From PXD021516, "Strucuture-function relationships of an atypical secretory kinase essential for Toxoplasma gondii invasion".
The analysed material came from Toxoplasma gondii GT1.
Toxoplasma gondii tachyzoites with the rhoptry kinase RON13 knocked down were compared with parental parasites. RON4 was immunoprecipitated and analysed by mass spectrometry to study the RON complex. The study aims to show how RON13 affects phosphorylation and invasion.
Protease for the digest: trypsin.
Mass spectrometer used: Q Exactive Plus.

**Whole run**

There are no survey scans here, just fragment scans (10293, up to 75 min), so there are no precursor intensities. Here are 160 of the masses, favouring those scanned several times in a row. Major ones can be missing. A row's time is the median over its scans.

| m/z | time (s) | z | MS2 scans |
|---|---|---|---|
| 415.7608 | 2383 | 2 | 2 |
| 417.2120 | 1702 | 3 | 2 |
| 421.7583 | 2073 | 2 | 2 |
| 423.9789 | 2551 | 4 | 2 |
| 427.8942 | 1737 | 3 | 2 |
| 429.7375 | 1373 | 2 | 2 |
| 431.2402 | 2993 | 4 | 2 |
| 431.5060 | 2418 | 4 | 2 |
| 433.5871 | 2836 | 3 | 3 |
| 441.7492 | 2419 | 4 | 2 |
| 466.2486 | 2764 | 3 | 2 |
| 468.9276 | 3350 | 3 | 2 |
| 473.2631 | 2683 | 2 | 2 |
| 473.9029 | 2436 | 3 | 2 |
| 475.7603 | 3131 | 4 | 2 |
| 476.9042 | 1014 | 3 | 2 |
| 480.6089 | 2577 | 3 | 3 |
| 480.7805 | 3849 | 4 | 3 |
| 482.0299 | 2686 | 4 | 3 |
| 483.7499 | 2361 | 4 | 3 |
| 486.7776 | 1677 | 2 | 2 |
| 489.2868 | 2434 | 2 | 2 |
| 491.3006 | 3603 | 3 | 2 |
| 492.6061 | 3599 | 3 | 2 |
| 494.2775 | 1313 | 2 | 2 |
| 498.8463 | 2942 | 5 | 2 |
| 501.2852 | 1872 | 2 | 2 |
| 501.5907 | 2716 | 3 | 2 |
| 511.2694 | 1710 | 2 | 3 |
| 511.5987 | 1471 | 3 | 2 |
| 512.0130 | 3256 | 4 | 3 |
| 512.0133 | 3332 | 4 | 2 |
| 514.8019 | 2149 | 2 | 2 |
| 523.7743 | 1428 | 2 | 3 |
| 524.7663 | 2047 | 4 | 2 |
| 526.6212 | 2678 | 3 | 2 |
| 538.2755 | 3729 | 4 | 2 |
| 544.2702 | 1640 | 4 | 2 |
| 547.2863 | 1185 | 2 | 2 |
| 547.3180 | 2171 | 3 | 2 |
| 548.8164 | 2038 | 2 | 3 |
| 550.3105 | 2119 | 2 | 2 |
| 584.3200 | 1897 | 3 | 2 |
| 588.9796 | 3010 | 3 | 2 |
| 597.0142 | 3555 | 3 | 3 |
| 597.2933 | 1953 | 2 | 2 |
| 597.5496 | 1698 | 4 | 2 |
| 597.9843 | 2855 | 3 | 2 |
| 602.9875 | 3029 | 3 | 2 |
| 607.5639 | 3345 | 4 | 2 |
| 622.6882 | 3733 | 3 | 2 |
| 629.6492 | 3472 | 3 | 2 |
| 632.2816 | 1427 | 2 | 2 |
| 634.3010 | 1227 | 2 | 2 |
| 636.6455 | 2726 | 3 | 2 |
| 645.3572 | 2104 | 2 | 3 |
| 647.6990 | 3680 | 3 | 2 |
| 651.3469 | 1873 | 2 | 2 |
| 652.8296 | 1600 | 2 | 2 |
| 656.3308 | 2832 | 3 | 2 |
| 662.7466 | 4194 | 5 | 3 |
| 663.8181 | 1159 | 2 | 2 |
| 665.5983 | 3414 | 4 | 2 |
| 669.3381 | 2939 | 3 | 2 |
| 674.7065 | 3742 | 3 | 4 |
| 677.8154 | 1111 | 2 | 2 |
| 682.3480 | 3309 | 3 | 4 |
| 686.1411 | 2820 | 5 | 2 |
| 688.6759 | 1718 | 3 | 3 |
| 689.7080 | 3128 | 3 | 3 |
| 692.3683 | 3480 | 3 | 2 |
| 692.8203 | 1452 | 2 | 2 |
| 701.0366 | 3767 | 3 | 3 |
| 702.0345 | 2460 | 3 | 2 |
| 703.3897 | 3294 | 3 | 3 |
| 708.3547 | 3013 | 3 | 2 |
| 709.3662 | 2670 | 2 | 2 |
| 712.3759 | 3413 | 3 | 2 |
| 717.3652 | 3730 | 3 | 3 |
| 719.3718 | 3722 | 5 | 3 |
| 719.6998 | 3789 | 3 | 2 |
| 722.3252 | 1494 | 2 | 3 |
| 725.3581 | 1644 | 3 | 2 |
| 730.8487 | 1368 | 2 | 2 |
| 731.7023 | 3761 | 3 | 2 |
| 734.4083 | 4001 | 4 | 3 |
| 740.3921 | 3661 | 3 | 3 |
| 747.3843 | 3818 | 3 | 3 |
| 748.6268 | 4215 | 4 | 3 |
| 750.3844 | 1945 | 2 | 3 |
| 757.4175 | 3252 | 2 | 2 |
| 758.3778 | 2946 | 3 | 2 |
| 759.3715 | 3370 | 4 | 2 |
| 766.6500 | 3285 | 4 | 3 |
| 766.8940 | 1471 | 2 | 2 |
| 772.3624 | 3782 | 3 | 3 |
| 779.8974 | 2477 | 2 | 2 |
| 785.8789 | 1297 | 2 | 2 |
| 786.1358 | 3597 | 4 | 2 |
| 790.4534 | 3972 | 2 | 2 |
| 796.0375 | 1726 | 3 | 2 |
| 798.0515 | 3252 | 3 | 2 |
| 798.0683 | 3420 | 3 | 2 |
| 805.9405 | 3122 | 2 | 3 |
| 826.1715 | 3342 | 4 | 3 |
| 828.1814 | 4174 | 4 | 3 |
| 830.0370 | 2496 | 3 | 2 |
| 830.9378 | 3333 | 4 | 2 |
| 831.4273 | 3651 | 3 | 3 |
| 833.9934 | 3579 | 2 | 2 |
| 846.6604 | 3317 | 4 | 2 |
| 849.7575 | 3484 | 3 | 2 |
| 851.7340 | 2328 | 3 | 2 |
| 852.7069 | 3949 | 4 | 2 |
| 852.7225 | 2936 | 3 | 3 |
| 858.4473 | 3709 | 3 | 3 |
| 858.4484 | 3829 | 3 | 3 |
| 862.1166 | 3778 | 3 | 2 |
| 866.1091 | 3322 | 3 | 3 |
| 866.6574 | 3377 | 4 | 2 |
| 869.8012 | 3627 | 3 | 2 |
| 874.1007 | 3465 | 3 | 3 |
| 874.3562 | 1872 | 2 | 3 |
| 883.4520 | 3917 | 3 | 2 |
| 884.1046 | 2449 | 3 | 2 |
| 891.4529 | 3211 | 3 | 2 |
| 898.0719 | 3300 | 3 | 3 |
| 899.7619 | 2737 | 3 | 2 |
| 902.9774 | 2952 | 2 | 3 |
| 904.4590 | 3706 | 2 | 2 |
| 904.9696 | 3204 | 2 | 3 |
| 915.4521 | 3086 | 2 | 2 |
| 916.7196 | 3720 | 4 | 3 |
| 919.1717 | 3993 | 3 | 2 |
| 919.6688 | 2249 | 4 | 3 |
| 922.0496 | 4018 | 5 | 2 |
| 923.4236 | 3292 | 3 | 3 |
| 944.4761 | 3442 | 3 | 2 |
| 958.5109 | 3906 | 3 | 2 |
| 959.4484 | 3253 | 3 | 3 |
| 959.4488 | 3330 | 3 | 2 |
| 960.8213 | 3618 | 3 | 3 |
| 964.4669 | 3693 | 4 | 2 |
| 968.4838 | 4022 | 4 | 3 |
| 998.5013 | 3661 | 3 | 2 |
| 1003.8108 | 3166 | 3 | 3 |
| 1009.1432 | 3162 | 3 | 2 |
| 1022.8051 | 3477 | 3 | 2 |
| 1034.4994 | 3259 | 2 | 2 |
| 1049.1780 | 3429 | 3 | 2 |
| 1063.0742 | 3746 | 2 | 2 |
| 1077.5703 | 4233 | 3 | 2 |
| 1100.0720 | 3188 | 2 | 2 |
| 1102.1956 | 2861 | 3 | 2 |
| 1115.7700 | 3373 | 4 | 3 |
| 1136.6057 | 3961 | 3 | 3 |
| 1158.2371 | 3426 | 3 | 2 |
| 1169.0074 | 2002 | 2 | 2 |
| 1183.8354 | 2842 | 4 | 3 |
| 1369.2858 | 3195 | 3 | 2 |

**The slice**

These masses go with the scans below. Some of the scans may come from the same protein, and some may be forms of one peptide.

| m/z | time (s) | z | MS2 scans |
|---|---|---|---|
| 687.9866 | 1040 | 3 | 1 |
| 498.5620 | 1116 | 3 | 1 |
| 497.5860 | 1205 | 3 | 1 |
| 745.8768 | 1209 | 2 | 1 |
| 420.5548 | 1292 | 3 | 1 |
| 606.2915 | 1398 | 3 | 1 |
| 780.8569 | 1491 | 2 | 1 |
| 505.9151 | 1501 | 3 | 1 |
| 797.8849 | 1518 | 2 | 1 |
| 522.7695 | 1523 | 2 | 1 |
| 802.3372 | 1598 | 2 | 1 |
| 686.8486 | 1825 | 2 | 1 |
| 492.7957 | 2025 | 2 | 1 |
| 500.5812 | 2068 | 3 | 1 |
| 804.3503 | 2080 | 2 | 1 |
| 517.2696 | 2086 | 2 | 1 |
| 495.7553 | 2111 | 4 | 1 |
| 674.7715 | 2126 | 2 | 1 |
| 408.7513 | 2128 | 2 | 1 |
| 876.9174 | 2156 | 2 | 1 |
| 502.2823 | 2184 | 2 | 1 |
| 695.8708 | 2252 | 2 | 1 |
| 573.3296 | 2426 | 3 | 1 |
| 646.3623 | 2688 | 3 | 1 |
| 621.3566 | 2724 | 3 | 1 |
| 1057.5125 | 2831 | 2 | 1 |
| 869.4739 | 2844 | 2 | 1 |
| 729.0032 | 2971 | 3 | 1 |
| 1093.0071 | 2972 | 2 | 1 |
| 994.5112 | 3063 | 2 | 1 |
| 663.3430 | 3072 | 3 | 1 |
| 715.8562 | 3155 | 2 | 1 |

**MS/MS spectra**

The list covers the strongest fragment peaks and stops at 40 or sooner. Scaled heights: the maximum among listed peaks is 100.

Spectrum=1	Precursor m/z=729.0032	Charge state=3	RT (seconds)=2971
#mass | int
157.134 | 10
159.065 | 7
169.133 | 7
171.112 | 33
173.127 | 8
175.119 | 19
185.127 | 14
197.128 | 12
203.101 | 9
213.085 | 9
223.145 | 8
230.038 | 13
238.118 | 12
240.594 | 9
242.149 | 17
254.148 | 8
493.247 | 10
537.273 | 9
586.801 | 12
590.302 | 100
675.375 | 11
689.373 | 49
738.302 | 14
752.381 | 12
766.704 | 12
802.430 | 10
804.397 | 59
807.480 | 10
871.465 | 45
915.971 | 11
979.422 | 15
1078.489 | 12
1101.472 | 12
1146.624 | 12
Possible sequences:
1. MGEIC(cam)PGTVSSYVDVPNFGR [highly likely, 90%]
Identified fragments: 169.133 (int. VP-CO); 175.119 (y1); 197.128 (int. VP); 493.247 (y4); 590.302 (y5); 689.373 (y6); 804.397 (y7); 1101.472 (b11-H2O)

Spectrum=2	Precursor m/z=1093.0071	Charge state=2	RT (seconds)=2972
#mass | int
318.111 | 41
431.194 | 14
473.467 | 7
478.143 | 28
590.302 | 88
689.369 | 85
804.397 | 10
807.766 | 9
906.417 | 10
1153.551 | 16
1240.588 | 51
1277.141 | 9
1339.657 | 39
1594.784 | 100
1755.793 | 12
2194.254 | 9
Same neutral mass as scan 1, at another charge and at about the same time. Recurring here: scan 1's y5, y6 and y7.
Possible sequences:
1. MGEIC(cam)PGTVSSYVDVPNFGR [highly likely, 90%]
Identified fragments: 318.111 (b3); 431.194 (b4); 590.302 (y5); 689.369 (y6); 804.397 (y7); 1153.551 (y10); 1240.588 (y11); 1339.657 (y12); 1594.784 (y15)

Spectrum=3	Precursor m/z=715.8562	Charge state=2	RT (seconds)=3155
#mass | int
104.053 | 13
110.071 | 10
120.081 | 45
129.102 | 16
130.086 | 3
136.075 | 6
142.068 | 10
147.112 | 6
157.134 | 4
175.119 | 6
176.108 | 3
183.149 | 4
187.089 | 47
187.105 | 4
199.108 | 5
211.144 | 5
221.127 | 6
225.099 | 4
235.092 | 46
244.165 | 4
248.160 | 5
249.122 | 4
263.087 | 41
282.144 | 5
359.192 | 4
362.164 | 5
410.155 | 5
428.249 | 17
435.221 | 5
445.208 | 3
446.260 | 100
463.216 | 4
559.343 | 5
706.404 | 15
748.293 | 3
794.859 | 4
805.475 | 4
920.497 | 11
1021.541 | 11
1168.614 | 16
Possible sequences:
1. MMFTDVFIPTTK [almost certain, 99%]
Identified fragments: 104.053 (imm(M)); 120.081 (imm(F)); 129.102 (y1-H2O); 130.086 (y1-NH3); 147.112 (y1); 183.149 (int. IP-CO); 199.108 (int. PT); 211.144 (int. IP); 221.127 (int. FT-CO); 235.092 (a2); 248.160 (y2); 249.122 (int. FT); 263.087 (b2); 410.155 (b3); 428.249 (y4-H2O); 446.260 (y4); 463.216 (int. FTDV); 559.343 (y5); 706.404 (y6); 805.475 (y7); 920.497 (y8); 1021.541 (y9); 1168.614 (y10)

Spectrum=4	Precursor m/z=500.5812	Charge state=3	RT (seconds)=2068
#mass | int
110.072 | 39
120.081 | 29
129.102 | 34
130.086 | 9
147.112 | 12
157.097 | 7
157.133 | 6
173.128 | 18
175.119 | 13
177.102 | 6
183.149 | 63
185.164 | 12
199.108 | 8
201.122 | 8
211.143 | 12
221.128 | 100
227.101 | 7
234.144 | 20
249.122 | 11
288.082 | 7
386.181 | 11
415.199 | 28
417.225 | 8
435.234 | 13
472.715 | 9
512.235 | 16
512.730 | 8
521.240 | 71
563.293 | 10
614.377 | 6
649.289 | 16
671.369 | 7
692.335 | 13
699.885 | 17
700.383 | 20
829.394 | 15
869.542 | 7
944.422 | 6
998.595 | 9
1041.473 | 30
Possible sequences:
1. TFPIPDHEQPYR [almost certain, 99%]
Identified fragments: 110.072 (imm(H)); 120.081 (imm(F)); 175.119 (y1); 183.149 (int. PI-CO); 211.143 (int. PI); 221.128 (a2); 249.122 (b2); 415.199 (y6++); 417.225 (y3-H2O); 435.234 (y3); 472.715 (y7++); 512.235 (y8-H2O++); 512.730 (y8-NH3++); 521.240 (y8++); 563.293 (y4); 692.335 (y5); 829.394 (y6); 944.422 (y7); 1041.473 (y8)

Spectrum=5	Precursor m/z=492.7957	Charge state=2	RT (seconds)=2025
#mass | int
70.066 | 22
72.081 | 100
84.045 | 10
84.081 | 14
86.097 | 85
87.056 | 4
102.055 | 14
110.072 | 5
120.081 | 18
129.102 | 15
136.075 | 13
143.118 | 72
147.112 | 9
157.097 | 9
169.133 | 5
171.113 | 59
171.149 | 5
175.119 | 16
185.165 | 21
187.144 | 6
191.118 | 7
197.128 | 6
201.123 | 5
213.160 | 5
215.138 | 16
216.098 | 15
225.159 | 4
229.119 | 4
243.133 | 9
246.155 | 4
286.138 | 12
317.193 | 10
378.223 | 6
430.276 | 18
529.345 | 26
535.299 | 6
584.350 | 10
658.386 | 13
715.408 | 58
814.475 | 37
Possible sequences:
1. AVVGEVLAAR [almost certain, 99%]
Identified fragments: 72.081 (imm(V)); 84.045 (imm(E-H2O)); 86.097 (imm(L/I)); 102.055 (imm(E)); 129.102 (int. VG-CO); 143.118 (a2); 157.097 (int. VG); 171.113 (b2); 175.119 (y1); 185.165 (int. VL-CO); 201.123 (int. EV-CO); 213.160 (int. VL); 229.119 (int. EV); 246.155 (y2); 286.138 (int. VGE); 317.193 (y3); 430.276 (y4); 529.345 (y5); 658.386 (y6); 715.408 (y7); 814.475 (y8)

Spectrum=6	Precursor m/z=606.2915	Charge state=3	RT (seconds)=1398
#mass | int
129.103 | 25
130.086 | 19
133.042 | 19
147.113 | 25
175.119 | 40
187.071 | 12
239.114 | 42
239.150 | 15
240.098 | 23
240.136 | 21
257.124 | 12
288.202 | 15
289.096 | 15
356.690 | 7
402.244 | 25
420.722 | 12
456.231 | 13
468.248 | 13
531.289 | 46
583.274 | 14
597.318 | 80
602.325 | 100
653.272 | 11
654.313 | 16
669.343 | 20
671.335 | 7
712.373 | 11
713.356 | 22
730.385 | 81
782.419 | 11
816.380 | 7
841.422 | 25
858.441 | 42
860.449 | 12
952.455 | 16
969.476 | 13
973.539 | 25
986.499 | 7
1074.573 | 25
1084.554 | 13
Possible sequences:
1. QKEVDAC(cam)QQQAENLR [almost certain, 99%]
Identified fragments: 133.042 (imm(C(cam))); 175.119 (y1); 187.071 (int. DA); 239.150 (b2-H2O); 240.136 (b2-NH3); 257.124 (int. QQ); 288.202 (y2); 289.096 (int. C(cam)Q); 356.690 (y6-H2O++); 402.244 (y3); 420.722 (y7-H2O++); 468.248 (b4-NH3); 531.289 (y4); 583.274 (b5-NH3); 602.325 (y5); 654.313 (b6-NH3); 671.335 (b6); 712.373 (y6-H2O); 713.356 (y6-NH3); 730.385 (y6); 841.422 (y7-NH3); 858.441 (y7); 969.476 (y8-NH3); 986.499 (y8)

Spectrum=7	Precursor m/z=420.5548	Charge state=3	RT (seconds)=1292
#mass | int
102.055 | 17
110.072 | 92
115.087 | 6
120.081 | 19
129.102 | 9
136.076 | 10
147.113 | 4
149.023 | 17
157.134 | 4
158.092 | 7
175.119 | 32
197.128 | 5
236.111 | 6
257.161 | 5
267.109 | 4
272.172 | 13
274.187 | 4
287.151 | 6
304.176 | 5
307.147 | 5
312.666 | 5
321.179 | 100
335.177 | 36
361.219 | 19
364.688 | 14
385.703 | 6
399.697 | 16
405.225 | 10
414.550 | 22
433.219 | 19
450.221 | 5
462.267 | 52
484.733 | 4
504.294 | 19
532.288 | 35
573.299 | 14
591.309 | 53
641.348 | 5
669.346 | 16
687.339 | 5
Possible sequences:
1. FREVHETSVR [almost certain, 99%]
Identified fragments: 102.055 (imm(E)); 110.072 (imm(H)); 120.081 (imm(F)); 158.092 (y1-NH3); 175.119 (y1); 257.161 (y2-NH3); 267.109 (int. HE); 274.187 (y2); 287.151 (b2-NH3); 304.176 (b2); 335.177 (b5++); 361.219 (y3); 364.688 (y6++); 399.697 (b6++); 405.225 (a3); 414.550 (precursor-H2O+++); 433.219 (b3); 450.221 (b7++); 462.267 (y4); 484.733 (b8-H2O++); 504.294 (a4); 532.288 (b4); 573.299 (y5-H2O); 591.309 (y5); 641.348 (a5); 669.346 (b5)

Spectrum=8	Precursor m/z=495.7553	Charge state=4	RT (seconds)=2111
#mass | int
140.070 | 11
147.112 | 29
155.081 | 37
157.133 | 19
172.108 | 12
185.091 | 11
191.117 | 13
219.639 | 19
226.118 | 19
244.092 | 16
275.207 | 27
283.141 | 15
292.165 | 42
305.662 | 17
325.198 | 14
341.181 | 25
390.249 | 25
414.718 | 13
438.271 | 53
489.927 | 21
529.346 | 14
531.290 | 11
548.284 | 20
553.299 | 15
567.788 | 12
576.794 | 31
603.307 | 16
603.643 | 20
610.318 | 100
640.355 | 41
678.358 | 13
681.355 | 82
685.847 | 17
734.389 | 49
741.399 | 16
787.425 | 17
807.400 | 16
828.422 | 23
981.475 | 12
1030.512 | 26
Possible sequences:
1. GPQETPARPFAFAGDYKK [almost certain, 99%]
Identified fragments: 147.112 (y1); 155.081 (b2); 219.639 (y3++); 226.118 (int. PQ); 244.092 (int. AGD); 275.207 (y2); 283.141 (b3); 292.165 (int. YK); 305.662 (y5++); 325.198 (int. PAR); 341.181 (y6++); 414.718 (y7++); 438.271 (y3); 489.927 (y13+++); 553.299 (y4); 567.788 (b11-H2O++); 576.794 (b11++); 610.318 (y5); 640.355 (int. PARPFA); 681.355 (y6); 685.847 (b13++); 734.389 (y13++); 828.422 (y7)

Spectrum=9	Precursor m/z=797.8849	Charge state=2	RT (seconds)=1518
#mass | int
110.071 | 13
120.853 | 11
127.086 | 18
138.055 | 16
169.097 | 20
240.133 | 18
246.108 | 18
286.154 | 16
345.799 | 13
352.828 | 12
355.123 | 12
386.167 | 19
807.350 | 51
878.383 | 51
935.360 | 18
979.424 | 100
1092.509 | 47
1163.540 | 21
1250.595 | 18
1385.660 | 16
Possible sequences:
1. VSASSALTAGDEGSSQK [highly likely, 90%]
Identified fragments: 169.097 (b2-H2O); 240.133 (b3-H2O); 246.108 (int. SAS); 807.350 (y8); 878.383 (y9); 979.424 (y10); 1092.509 (y11); 1163.540 (y12); 1250.595 (y13)

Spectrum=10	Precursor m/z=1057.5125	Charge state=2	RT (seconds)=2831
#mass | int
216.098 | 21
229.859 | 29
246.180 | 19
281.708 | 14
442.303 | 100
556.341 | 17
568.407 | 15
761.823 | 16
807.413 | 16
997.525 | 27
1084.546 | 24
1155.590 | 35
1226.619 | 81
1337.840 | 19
Possible sequences:
1. STSQQNEIAASYFMNPVVK [highly likely, 90%]
Identified fragments: 216.098 (int. SQ); 246.180 (y2); 442.303 (y4); 556.341 (y5); 997.525 (y8); 1084.546 (y9); 1155.590 (y10); 1226.619 (y11)

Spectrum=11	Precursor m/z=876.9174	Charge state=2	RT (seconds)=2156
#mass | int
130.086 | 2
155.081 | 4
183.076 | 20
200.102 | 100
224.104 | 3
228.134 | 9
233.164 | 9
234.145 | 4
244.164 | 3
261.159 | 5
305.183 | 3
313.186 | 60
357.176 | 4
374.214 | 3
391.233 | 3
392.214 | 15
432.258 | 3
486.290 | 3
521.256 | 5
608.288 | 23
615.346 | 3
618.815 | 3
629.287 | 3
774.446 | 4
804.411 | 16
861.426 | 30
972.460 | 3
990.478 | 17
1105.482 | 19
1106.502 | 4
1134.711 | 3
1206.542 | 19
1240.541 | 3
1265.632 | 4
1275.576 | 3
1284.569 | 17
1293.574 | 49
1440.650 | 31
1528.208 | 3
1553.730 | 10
Possible sequences:
1. AQLFSTDEGPVSESASK [almost certain, 99%]
Identified fragments: 130.086 (y1-NH3); 155.081 (int. GP); 183.076 (b2-NH3); 200.102 (b2); 233.164 (int. LF-CO); 234.145 (y2); 261.159 (int. LF); 305.183 (y3); 313.186 (b3); 392.214 (y4); 521.256 (y5); 608.288 (y6); 804.411 (y8); 861.426 (y9); 972.460 (y10-H2O); 990.478 (y10); 1105.482 (y11); 1206.542 (y12); 1275.576 (y13-H2O); 1293.574 (y13); 1440.650 (y14); 1553.730 (y15)

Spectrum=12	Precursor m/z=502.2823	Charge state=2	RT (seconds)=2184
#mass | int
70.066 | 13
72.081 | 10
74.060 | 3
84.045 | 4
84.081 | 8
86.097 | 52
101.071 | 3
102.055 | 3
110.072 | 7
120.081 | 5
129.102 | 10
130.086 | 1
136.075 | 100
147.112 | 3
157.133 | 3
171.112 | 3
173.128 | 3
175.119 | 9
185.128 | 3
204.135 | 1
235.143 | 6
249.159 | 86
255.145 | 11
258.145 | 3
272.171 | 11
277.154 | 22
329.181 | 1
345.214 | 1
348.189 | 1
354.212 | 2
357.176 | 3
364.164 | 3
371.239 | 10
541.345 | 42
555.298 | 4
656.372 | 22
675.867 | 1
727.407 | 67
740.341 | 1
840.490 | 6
Possible sequences:
1. YLADGIVPR [almost certain, 99%]
Identified fragments: 70.066 (imm(P)); 72.081 (imm(V)); 86.097 (imm(L/I)); 136.075 (imm(Y)); 157.133 (int. LA-CO); 171.112 (int. GI); 175.119 (y1); 185.128 (int. LA); 249.159 (a2); 255.145 (y2-NH3); 272.171 (y2); 277.154 (b2); 348.189 (b3); 354.212 (y3-NH3); 357.176 (int. LADG); 371.239 (y3); 541.345 (y5); 656.372 (y6); 727.407 (y7); 840.490 (y8)

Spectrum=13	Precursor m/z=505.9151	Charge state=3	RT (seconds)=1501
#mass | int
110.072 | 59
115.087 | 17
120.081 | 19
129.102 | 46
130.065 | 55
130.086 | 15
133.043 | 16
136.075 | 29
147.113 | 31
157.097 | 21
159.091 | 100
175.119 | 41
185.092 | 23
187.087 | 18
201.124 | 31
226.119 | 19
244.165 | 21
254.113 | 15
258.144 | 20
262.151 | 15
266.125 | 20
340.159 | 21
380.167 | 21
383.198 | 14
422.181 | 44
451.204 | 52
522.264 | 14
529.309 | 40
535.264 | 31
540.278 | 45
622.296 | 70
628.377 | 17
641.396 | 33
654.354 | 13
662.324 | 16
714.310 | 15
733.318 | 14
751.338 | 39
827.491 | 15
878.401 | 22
Possible sequences:
1. TTHLSPQESLC(cam)SR [highly likely, 90%]
Identified fragments: 110.072 (imm(H)); 133.043 (imm(C(cam))); 175.119 (y1); 185.092 (b2-H2O); 262.151 (y2); 340.159 (b3); 383.198 (b7++); 422.181 (y3); 522.264 (b5-H2O); 535.264 (y4); 540.278 (b5); 622.296 (y5); 751.338 (y6)

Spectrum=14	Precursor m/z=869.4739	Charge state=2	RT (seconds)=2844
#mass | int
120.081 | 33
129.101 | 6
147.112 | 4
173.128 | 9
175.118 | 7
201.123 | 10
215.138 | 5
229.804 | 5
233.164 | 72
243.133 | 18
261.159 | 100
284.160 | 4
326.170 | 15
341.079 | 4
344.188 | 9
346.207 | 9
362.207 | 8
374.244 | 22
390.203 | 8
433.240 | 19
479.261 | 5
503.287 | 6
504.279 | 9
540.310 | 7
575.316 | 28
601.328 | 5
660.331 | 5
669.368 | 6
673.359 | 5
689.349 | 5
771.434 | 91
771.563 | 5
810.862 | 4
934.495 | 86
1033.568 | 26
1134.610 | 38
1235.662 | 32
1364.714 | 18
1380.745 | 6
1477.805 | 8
Possible sequences:
1. LFLETTVYPVAASAAGK [almost certain, 99%]
Identified fragments: 120.081 (imm(F)); 129.101 (y1-H2O); 147.112 (y1); 173.128 (int. TV-CO); 201.123 (int. TV); 215.138 (int. LE-CO); 233.164 (a2); 243.133 (int. LE); 261.159 (b2); 346.207 (y4); 374.244 (b3); 390.203 (int. FLE); 433.240 (y5); 503.287 (b4); 504.279 (y6); 575.316 (y7); 771.434 (y9); 934.495 (y10); 1033.568 (y11); 1134.610 (y12); 1235.662 (y13); 1364.714 (y14); 1477.805 (y15)

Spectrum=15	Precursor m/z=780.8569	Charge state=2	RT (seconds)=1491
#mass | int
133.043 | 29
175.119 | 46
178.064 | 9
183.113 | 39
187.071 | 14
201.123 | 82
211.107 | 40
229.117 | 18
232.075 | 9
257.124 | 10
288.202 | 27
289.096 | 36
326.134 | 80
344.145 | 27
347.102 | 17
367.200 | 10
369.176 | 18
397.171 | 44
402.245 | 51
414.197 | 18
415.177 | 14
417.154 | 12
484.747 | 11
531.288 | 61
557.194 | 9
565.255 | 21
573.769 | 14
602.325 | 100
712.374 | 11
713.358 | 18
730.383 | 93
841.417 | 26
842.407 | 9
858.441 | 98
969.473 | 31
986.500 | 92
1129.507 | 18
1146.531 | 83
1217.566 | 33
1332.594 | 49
Against scan 6, the neutral mass is about 256.15 Da lighter. Recurring here: that scan's y1, y2, y3, y4, y5, y6, y7 and y8. Moved by the same mass: that scan's b6 to 415.177 (b4 here).
Possible sequences:
1. EVDAC(cam)QQQAENLR [almost certain, 99%]
Identified fragments: 133.043 (imm(C(cam))); 175.119 (y1); 187.071 (int. DA); 201.123 (a2); 211.107 (b2-H2O); 229.117 (b2); 232.075 (int. AC(cam)); 257.124 (int. QQ); 288.202 (y2); 289.096 (int. C(cam)Q); 326.134 (b3-H2O); 344.145 (b3); 347.102 (int. DAC(cam)); 397.171 (b4-H2O); 402.245 (y3); 415.177 (b4); 417.154 (int. C(cam)QQ); 484.747 (y8-H2O++); 531.288 (y4); 565.255 (y9-NH3++); 573.769 (y9++); 602.325 (y5); 712.374 (y6-H2O); 713.358 (y6-NH3); 730.383 (y6); 841.417 (y7-NH3); 858.441 (y7); 969.473 (y8-NH3); 986.500 (y8); 1129.507 (y9-NH3); 1146.531 (y9); 1217.566 (y10); 1332.594 (y11)

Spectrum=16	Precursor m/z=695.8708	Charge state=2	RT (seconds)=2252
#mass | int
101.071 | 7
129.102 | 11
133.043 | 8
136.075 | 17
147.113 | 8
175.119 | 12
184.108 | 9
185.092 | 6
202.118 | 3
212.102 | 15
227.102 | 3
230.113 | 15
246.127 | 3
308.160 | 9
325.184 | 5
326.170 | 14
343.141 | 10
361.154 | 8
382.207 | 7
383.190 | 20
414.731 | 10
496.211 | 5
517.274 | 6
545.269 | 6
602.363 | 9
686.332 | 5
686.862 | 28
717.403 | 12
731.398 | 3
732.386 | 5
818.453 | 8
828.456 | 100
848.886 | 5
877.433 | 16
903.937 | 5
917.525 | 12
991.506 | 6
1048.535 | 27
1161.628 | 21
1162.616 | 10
Possible sequences:
1. QTLGYPENVTLR [almost certain, 99%]
Identified fragments: 101.071 (a1); 136.075 (imm(Y)); 175.119 (y1); 202.118 (a2); 212.102 (b2-H2O); 227.102 (int. PE); 230.113 (b2); 325.184 (b3-H2O); 326.170 (b3-NH3); 382.207 (b4-H2O); 383.190 (b4-NH3); 414.731 (y7++); 545.269 (b5-H2O); 602.363 (y5); 686.862 (precursor-H2O++); 731.398 (y6); 828.456 (y7); 991.506 (y8); 1048.535 (y9); 1161.628 (y10)

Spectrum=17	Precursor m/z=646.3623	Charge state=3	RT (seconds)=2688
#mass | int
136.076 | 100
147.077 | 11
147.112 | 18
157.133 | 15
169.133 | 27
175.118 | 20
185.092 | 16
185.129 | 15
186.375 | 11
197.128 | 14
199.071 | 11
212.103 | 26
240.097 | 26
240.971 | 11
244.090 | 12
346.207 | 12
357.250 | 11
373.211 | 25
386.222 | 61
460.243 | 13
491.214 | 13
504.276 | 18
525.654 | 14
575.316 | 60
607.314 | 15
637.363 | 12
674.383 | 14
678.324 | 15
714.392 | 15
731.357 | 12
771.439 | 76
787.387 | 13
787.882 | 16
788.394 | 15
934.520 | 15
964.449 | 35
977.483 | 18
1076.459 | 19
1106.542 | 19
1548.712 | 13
Compared with scan 14, this peptide measures about 199.13 Da heavier. Shared peaks include scan 14's y1, y4, y6, y7 and y9.
Possible sequences:
1. AKLFLETTVYPVAASAAGK [highly likely, 90%]
Identified fragments: 136.076 (imm(Y)); 147.112 (y1); 169.133 (int. PV-CO); 197.128 (int. PV); 346.207 (y4); 386.222 (y9++); 504.276 (y6); 575.316 (y7); 674.383 (y8); 771.439 (y9)

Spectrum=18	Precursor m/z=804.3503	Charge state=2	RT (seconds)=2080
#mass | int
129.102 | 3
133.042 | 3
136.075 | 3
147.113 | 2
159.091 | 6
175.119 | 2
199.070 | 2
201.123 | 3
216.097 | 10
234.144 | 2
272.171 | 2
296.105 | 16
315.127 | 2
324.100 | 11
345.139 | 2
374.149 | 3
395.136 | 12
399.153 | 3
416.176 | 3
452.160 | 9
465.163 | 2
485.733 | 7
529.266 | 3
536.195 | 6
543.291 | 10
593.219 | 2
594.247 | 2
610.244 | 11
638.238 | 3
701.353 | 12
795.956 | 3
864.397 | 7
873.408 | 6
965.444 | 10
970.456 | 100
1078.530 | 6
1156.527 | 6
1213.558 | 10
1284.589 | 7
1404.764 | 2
Possible sequences:
1. C(cam)YAGWPGDSAPSSPR [almost certain, 99%]
Identified fragments: 133.042 (a1); 136.075 (imm(Y)); 159.091 (imm(W)); 175.119 (y1); 272.171 (y2); 296.105 (a2); 324.100 (b2); 395.136 (b3); 452.160 (b4); 485.733 (y10++); 543.291 (y5); 610.244 (a5); 638.238 (b5); 701.353 (y7); 873.408 (y9); 970.456 (y10); 1156.527 (y11); 1213.558 (y12); 1284.589 (y13)
Another precursor seems to contribute: TNEALLTGESEDISK/2 at m/z 803.89, with 147.113 (y1); 216.097 (b2); 234.144 (y2); 345.139 (b3); 416.176 (b4); 864.397 (y8); 965.444 (y9); 1078.530 (y10)

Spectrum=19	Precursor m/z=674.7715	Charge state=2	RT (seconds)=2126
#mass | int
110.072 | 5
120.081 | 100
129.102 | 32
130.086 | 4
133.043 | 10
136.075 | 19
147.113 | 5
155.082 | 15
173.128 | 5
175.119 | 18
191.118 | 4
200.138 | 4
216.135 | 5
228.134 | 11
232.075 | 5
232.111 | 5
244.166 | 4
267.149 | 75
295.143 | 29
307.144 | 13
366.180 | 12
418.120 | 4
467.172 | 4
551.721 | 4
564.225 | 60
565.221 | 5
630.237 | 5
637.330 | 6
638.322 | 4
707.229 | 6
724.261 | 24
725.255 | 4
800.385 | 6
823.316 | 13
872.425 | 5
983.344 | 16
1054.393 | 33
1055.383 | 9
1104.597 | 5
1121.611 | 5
Possible sequences:
1. FFAC(cam)VC(cam)PC(cam)C(cam)K [almost certain, 99%]
Identified fragments: 120.081 (imm(F)); 129.102 (y1-H2O); 130.086 (y1-NH3); 133.043 (imm(C(cam))); 147.113 (y1); 232.075 (int. AC(cam)); 267.149 (a2); 295.143 (b2); 307.144 (y2); 366.180 (b3); 418.120 (int. C(cam)PC(cam)); 467.172 (y3); 564.225 (y4); 707.229 (y5-NH3); 724.261 (y5); 823.316 (y6); 983.344 (y7); 1054.393 (y8)

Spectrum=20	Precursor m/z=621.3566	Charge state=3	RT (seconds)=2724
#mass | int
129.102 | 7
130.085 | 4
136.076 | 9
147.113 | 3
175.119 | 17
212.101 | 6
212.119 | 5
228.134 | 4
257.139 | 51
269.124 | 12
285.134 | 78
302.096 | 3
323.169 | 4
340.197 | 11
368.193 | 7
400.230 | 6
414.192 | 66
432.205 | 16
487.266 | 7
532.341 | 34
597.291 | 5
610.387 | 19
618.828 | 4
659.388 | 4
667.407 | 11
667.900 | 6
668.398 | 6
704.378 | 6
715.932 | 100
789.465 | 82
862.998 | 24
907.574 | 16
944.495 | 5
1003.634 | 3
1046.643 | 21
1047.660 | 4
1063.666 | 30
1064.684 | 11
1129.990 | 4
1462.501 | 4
Possible sequences:
1. HFFPNGVPIVVVRPQR [almost certain, 99%]
Identified fragments: 175.119 (y1); 212.101 (int. PN); 257.139 (a2); 269.124 (int. PNG); 285.134 (b2); 368.193 (int. PNGV); 400.230 (y3); 414.192 (b3-H2O); 432.205 (b3); 532.341 (y9++); 610.387 (y11++); 667.407 (y12++); 715.932 (y13++); 789.465 (y14++); 862.998 (y15++); 1046.643 (y9-NH3); 1063.666 (y9)

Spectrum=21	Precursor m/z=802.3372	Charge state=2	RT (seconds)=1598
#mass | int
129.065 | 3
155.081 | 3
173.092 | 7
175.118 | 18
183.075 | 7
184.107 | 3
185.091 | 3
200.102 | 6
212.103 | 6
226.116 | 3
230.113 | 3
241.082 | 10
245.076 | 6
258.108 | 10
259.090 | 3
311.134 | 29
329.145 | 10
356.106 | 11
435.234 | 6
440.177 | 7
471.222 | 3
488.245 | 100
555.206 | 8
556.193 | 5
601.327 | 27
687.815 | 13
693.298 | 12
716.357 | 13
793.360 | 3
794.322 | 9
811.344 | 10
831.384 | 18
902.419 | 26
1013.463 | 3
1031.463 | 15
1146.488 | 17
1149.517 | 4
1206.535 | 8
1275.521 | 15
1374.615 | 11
Possible sequences:
1. EAQEDEADDIPTDR [almost certain, 99%]
Identified fragments: 173.092 (a2); 175.118 (y1); 183.075 (b2-H2O); 200.102 (int. AQ); 230.113 (int. QE-CO); 245.076 (int. ED); 258.108 (int. QE); 311.134 (b3-H2O); 329.145 (b3); 440.177 (b4-H2O); 471.222 (y4-NH3); 488.245 (y4); 555.206 (b5-H2O); 556.193 (b5-NH3); 601.327 (y5); 693.298 (y12-H2O++); 716.357 (y6); 831.384 (y7); 902.419 (y8); 1031.463 (y9); 1146.488 (y10); 1275.521 (y11)

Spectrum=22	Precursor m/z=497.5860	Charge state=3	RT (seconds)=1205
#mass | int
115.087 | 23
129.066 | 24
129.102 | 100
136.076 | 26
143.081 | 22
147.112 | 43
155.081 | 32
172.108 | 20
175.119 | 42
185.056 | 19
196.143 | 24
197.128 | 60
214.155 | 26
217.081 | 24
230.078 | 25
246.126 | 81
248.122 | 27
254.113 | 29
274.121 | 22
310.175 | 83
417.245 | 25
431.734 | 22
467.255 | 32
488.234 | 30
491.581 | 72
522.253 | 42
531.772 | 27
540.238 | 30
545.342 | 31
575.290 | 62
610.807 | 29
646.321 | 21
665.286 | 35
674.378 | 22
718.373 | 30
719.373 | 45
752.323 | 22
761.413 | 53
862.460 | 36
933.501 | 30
Possible sequences:
1. QAAASEATSEKLER [almost certain, 99%]
Identified fragments: 115.087 (int. AA-CO); 143.081 (int. AA); 172.108 (a2); 175.119 (y1); 217.081 (int. SE); 254.113 (b3-NH3); 417.245 (y3); 431.734 (y7++); 467.255 (y8++); 491.581 (precursor-H2O+++); 531.772 (y9++); 540.238 (b6-H2O); 545.342 (y4); 575.290 (y10++); 610.807 (y11++); 646.321 (y12++); 674.378 (y5); 761.413 (y6); 862.460 (y7); 933.501 (y8)

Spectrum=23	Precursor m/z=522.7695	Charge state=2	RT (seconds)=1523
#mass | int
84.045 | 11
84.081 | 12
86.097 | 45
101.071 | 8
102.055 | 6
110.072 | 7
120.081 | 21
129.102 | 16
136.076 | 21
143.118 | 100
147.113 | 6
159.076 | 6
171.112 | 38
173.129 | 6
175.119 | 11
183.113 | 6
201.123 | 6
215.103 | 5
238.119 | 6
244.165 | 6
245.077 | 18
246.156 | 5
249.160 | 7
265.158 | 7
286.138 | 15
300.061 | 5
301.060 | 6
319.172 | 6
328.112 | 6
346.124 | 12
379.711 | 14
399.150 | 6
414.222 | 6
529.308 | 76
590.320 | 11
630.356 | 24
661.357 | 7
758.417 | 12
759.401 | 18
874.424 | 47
Possible sequences:
1. AVDETPLSGR [almost certain, 99%]
Identified fragments: 84.045 (imm(E-H2O)); 86.097 (imm(L/I)); 102.055 (imm(E)); 143.118 (a2); 171.112 (b2); 173.129 (int. LS-CO); 175.119 (y1); 183.113 (int. LS-H2O); 201.123 (int. LS); 215.103 (int. VD); 245.077 (int. DE); 265.158 (y5++); 286.138 (b3); 319.172 (y3); 328.112 (int. DET-H2O); 346.124 (int. DET); 529.308 (y5); 630.356 (y6); 759.401 (y7); 874.424 (y8)

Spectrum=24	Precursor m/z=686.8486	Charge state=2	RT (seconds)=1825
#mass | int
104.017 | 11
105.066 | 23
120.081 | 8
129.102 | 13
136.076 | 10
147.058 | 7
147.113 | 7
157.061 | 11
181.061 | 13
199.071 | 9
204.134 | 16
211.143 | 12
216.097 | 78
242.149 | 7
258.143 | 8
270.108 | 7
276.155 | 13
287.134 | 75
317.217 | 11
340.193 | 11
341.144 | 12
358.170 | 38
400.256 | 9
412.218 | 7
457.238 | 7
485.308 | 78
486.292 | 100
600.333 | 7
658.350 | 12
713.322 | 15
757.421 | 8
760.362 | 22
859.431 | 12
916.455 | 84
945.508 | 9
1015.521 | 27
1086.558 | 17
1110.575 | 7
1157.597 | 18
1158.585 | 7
Possible sequences:
1. SQAAVGVC(cam)DPALGK [almost certain, 99%]
Identified fragments: 129.102 (y1-H2O); 147.113 (y1); 199.071 (b2-NH3); 204.134 (y2); 216.097 (b2); 242.149 (int. AAV); 270.108 (b3-NH3); 287.134 (b3); 317.217 (y3); 341.144 (b4-NH3); 358.170 (b4); 457.238 (b5); 485.308 (y5); 600.333 (y6); 760.362 (y7); 859.431 (y8); 916.455 (y9); 1015.521 (y10); 1086.558 (y11); 1157.597 (y12)

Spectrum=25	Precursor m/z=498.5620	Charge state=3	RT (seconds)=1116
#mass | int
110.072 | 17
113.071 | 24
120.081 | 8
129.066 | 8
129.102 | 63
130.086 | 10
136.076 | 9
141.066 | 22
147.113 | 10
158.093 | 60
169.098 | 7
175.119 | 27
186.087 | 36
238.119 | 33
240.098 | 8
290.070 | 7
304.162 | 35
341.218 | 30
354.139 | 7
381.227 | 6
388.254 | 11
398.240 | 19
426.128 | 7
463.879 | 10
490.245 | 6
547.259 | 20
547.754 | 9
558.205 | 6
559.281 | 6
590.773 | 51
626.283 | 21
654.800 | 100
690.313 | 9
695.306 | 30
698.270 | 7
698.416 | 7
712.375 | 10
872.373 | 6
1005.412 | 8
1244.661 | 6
Possible sequences:
1. NAGASGFGGERGEER [almost certain, 99%]
Identified fragments: 120.081 (imm(F)); 129.066 (int. AG); 158.093 (a2); 175.119 (y1); 186.087 (b2); 304.162 (y2); 547.259 (y10++); 590.773 (y11++); 626.283 (y12++); 654.800 (y13++); 690.313 (y14++); 872.373 (y8-NH3)

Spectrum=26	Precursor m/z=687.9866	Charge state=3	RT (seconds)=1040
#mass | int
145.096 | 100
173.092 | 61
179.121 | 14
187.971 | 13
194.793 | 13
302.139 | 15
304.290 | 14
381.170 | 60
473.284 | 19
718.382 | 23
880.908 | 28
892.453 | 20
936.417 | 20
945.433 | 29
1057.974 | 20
Possible sequences:
1. TAESQETQHSASSSSAAGVAR [highly likely, 90%]
Identified fragments: 145.096 (a2); 173.092 (b2); 302.139 (b3); 473.284 (y5); 718.382 (y8); 880.908 (y18++); 892.453 (y10); 936.417 (y19-H2O++); 945.433 (y19++)

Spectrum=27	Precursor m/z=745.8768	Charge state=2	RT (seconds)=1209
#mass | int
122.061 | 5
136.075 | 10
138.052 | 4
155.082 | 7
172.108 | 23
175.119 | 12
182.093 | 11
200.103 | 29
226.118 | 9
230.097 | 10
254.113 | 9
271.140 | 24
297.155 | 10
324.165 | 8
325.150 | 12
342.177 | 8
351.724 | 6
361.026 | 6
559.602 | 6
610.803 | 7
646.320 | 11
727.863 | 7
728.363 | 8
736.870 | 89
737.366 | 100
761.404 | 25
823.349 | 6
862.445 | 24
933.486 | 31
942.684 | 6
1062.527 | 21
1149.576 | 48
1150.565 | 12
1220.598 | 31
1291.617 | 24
Same neutral mass as scan 22, at another charge and at about the same time. Recurring here: that scan's y1, y6, y7, y8, y11++ and y12++.
Possible sequences:
1. QAAASEATSEKLER [almost certain, 99%]
Identified fragments: 172.108 (a2); 175.119 (y1); 182.093 (b2-H2O); 200.103 (b2); 254.113 (b3-NH3); 271.140 (b3); 324.165 (b4-H2O); 325.150 (b4-NH3); 342.177 (b4); 610.803 (y11++); 646.320 (y12++); 736.870 (precursor-H2O++); 737.366 (precursor-NH3++); 761.404 (y6); 862.445 (y7); 933.486 (y8); 1062.527 (y9); 1149.576 (y10); 1220.598 (y11); 1291.617 (y12)

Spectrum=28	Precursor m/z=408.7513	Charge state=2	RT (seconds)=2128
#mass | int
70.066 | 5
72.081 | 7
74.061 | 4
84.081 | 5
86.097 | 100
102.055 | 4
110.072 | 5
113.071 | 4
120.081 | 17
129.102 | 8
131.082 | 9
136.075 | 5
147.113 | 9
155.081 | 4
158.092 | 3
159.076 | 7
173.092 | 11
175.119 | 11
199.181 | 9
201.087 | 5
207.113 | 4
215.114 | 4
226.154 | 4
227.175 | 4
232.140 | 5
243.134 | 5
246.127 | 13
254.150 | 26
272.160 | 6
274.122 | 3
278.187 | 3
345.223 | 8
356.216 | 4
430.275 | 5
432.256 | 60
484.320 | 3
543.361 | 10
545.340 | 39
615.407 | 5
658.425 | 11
Possible sequences:
1. GTLLSIGR [almost certain, 99%]
Identified fragments: 74.061 (imm(T)); 86.097 (imm(L/I)); 131.082 (a2); 158.092 (y1-NH3); 159.076 (b2); 175.119 (y1); 199.181 (int. LL-CO); 215.114 (y2-NH3); 227.175 (int. LL); 232.140 (y2); 254.150 (b3-H2O); 272.160 (b3); 345.223 (y3); 432.256 (y4); 545.340 (y5); 658.425 (y6)

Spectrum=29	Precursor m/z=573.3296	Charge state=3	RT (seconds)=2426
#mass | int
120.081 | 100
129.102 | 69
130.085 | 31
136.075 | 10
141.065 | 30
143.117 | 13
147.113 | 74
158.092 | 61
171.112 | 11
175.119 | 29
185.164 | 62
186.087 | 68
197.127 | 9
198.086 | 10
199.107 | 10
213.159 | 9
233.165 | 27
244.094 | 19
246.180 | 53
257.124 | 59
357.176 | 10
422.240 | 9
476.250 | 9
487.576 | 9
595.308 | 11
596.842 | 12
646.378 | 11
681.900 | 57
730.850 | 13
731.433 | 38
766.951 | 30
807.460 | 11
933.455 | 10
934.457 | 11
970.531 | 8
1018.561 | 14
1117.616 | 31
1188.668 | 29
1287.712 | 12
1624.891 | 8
Possible sequences:
1. NAAVAVYRPVNAFVVK [highly likely, 90%]
Identified fragments: 120.081 (imm(F)); 129.102 (y1-H2O); 130.085 (y1-NH3); 136.075 (imm(Y)); 143.117 (int. AV-CO); 147.113 (y1); 158.092 (a2); 171.112 (int. AV); 186.087 (b2); 197.127 (int. PV); 246.180 (y2); 257.124 (b3); 596.842 (y10++); 646.378 (y11++); 681.900 (y12++); 731.433 (y13++); 766.951 (y14++)

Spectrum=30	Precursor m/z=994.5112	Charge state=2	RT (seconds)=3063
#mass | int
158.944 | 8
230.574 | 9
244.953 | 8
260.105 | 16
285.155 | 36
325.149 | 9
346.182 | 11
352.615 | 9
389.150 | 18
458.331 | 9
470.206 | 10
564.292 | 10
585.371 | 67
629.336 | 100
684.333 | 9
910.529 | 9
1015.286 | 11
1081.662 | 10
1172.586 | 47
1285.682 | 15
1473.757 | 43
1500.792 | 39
Possible sequences:
1. GVQMVTSLSDDLLPSVNGR [highly likely, 90%]
Identified fragments: 260.105 (int. QM); 285.155 (b3); 346.182 (y3); 629.336 (y6); 1172.586 (y11); 1285.682 (y12); 1473.757 (y14)

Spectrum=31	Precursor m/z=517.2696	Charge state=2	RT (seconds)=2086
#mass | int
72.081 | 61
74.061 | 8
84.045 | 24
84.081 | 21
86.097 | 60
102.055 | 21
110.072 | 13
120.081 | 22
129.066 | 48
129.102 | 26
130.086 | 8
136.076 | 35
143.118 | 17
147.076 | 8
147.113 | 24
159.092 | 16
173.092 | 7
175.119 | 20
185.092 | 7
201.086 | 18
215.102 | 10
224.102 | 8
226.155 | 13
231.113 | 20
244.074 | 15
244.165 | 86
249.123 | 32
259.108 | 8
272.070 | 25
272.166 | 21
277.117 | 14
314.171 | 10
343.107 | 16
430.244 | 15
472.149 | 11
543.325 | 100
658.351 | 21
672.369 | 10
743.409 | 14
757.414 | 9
Possible sequences:
1. EFVDPSLAR [almost certain, 99%]
Identified fragments: 72.081 (imm(V)); 84.045 (imm(E-H2O)); 86.097 (imm(L/I)); 102.055 (a1); 120.081 (imm(F)); 175.119 (y1); 185.092 (int. PS); 215.102 (int. VD); 249.123 (a2); 259.108 (b2-H2O); 272.166 (y5++); 277.117 (b2); 543.325 (y5); 658.351 (y6); 757.414 (y7)

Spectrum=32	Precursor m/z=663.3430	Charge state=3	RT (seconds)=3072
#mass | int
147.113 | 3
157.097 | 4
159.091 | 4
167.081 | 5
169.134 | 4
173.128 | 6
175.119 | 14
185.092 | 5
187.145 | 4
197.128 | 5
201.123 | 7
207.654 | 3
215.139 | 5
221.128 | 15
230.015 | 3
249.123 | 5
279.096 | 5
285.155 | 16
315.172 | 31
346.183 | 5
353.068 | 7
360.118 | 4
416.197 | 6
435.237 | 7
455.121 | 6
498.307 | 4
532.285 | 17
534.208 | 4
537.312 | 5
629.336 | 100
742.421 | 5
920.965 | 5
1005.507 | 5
Same neutral mass as scan 30, at another charge and at about the same time. Recurring here: scan 30's b3, y3 and y6.
Possible sequences:
1. GVQMVTSLSDDLLPSVNGR [highly likely, 90%]
Identified fragments: 157.097 (b2); 167.081 (int. PS-H2O); 173.128 (int. VT-CO); 175.119 (y1); 185.092 (int. PS); 201.123 (int. VT); 285.155 (b3); 315.172 (y6++); 346.183 (y3); 416.197 (b4); 532.285 (y5); 629.336 (y6); 742.421 (y7)

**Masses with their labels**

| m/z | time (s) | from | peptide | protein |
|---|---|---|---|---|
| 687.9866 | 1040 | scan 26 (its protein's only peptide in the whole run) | TAESQETQHSASSSSAAGVAR | Uncharacterized protein (S7WCU0) (rests on one peptide) |
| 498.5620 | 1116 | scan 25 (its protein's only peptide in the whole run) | NAGASGFGGERGEER | NOL1/NOP2/sun family protein (S7VR35) (rests on one peptide) |
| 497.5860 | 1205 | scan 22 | QAAASEATSEKLER | Transmembrane protein (S7W1K2) |
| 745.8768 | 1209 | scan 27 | QAAASEATSEKLER | Transmembrane protein (S7W1K2) |
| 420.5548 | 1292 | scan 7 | FREVHETSVR | Transmembrane protein (S7W1K2) |
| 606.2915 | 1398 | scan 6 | QKEVDAC(cam)QQQAENLR | Transmembrane protein (S7W1K2) |
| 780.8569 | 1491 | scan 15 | EVDAC(cam)QQQAENLR | Transmembrane protein (S7W1K2) |
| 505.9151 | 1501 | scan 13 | TTHLSPQESLC(cam)SR | VOC domain-containing protein (S7UUX9) |
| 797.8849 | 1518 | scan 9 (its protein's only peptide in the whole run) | VSASSALTAGDEGSSQK | RRP12 HEAT domain-containing protein (S7UUS6) (rests on one peptide) |
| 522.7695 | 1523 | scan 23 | AVDETPLSGR | VOC domain-containing protein (S7UUX9) |
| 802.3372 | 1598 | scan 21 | EAQEDEADDIPTDR | Rhoptry protein ROP12 (S7UUD9) |
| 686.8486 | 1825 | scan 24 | SQAAVGVC(cam)DPALGK | Nucleolar protein 56 (A0A125YGZ6) |
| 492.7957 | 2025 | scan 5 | AVVGEVLAAR | Nucleolar protein 56 (A0A125YGZ6) |
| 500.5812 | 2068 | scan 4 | TFPIPDHEQPYR | Uncharacterized protein (A0A125YV76) |
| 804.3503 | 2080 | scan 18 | C(cam)YAGWPGDSAPSSPR | Inner membrane complex protein 19 (S7V1I0) |
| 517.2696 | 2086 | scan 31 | EFVDPSLAR | Acyl-CoA:cholesterol acyltransferase alpha ACAT1-alpha (A0A125YIA6) |
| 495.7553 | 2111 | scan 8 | GPQETPARPFAFAGDYKK | Transmembrane protein (S7W1K2) |
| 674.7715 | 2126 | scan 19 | FFAC(cam)VC(cam)PC(cam)C(cam)K | Transmembrane protein (S7W1K2) |
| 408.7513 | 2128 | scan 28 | GTLLSIGR | Transmembrane protein (S7W1K2) |
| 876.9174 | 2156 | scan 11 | AQLFSTDEGPVSESASK | Rhoptry protein ROP12 (S7UUD9) |
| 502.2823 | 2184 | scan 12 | YLADGIVPR | Nucleolar protein 56 (A0A125YGZ6) |
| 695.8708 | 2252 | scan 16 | QTLGYPENVTLR | Acyl-CoA:cholesterol acyltransferase alpha ACAT1-alpha (A0A125YIA6) |
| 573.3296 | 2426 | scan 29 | NAAVAVYRPVNAFVVK | Uncharacterized protein (A0A125YV76) |
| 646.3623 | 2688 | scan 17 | AKLFLETTVYPVAASAAGK | Transmembrane protein (S7W1K2) |
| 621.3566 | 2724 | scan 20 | HFFPNGVPIVVVRPQR | Rhoptry protein ROP12 (S7UUD9) |
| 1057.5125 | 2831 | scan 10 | STSQQNEIAASYFMNPVVK | Inner membrane complex protein 19 (S7V1I0) |
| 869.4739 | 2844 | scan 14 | LFLETTVYPVAASAAGK | Transmembrane protein (S7W1K2) |
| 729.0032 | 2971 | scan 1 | MGEIC(cam)PGTVSSYVDVPNFGR | Inner membrane complex protein 19 (S7V1I0) |
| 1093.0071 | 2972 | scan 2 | MGEIC(cam)PGTVSSYVDVPNFGR | Inner membrane complex protein 19 (S7V1I0) |
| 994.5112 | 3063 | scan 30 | GVQMVTSLSDDLLPSVNGR | Transmembrane protein (S7W1K2) |
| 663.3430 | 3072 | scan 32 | GVQMVTSLSDDLLPSVNGR | Transmembrane protein (S7W1K2) |
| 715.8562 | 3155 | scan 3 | MMFTDVFIPTTK | Uncharacterized protein (A0A125YV76) |

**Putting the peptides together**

- Scans 1, 2, 10 and 18: 3 peptides of Inner membrane complex protein 19 (TGGT1_217510, S7V1I0). These scans cover residues 22-40, 105-119 and 291-310 of its 380 residues.
- Scans 3, 4 and 29: 3 peptides of Uncharacterized protein (TGGT1_282180, A0A125YV76). These scans cover residues 96-111, 254-265 and 299-310 of its 310 residues.
- Scans 5, 12 and 24: 3 peptides of Nucleolar protein 56 (TGGT1_247470, A0A125YGZ6). These scans cover residues 106-119, 316-325 and 436-444 of its 536 residues.
- Scans 6, 7, 8, 14, 15, 17, 19, 22, 27, 28, 30 and 32: 10 peptides of Transmembrane protein (TGGT1_313080, S7W1K2). These scans cover residues 107-116, 126-140, 164-177, 246-253, 307-344, 396-405 and 435-452 of its 455 residues.
- Scans 11, 20 and 21: 3 peptides of Rhoptry protein ROP12 (TGGT1_203990, S7UUD9). These scans cover residues 35-51, 66-79 and 213-228 of its 236 residues.
- Scans 13 and 23: 2 peptides of VOC domain-containing protein (TGGT1_205130, S7UUX9). These scans cover residues 4271-4280 and 4462-4474 of its 4815 residues.
- Scans 16 and 31: 2 peptides of Acyl-CoA:cholesterol acyltransferase alpha ACAT1-alpha (TGGT1_263710, A0A125YIA6). These scans cover residues 290-298 and 400-411 of its 650 residues.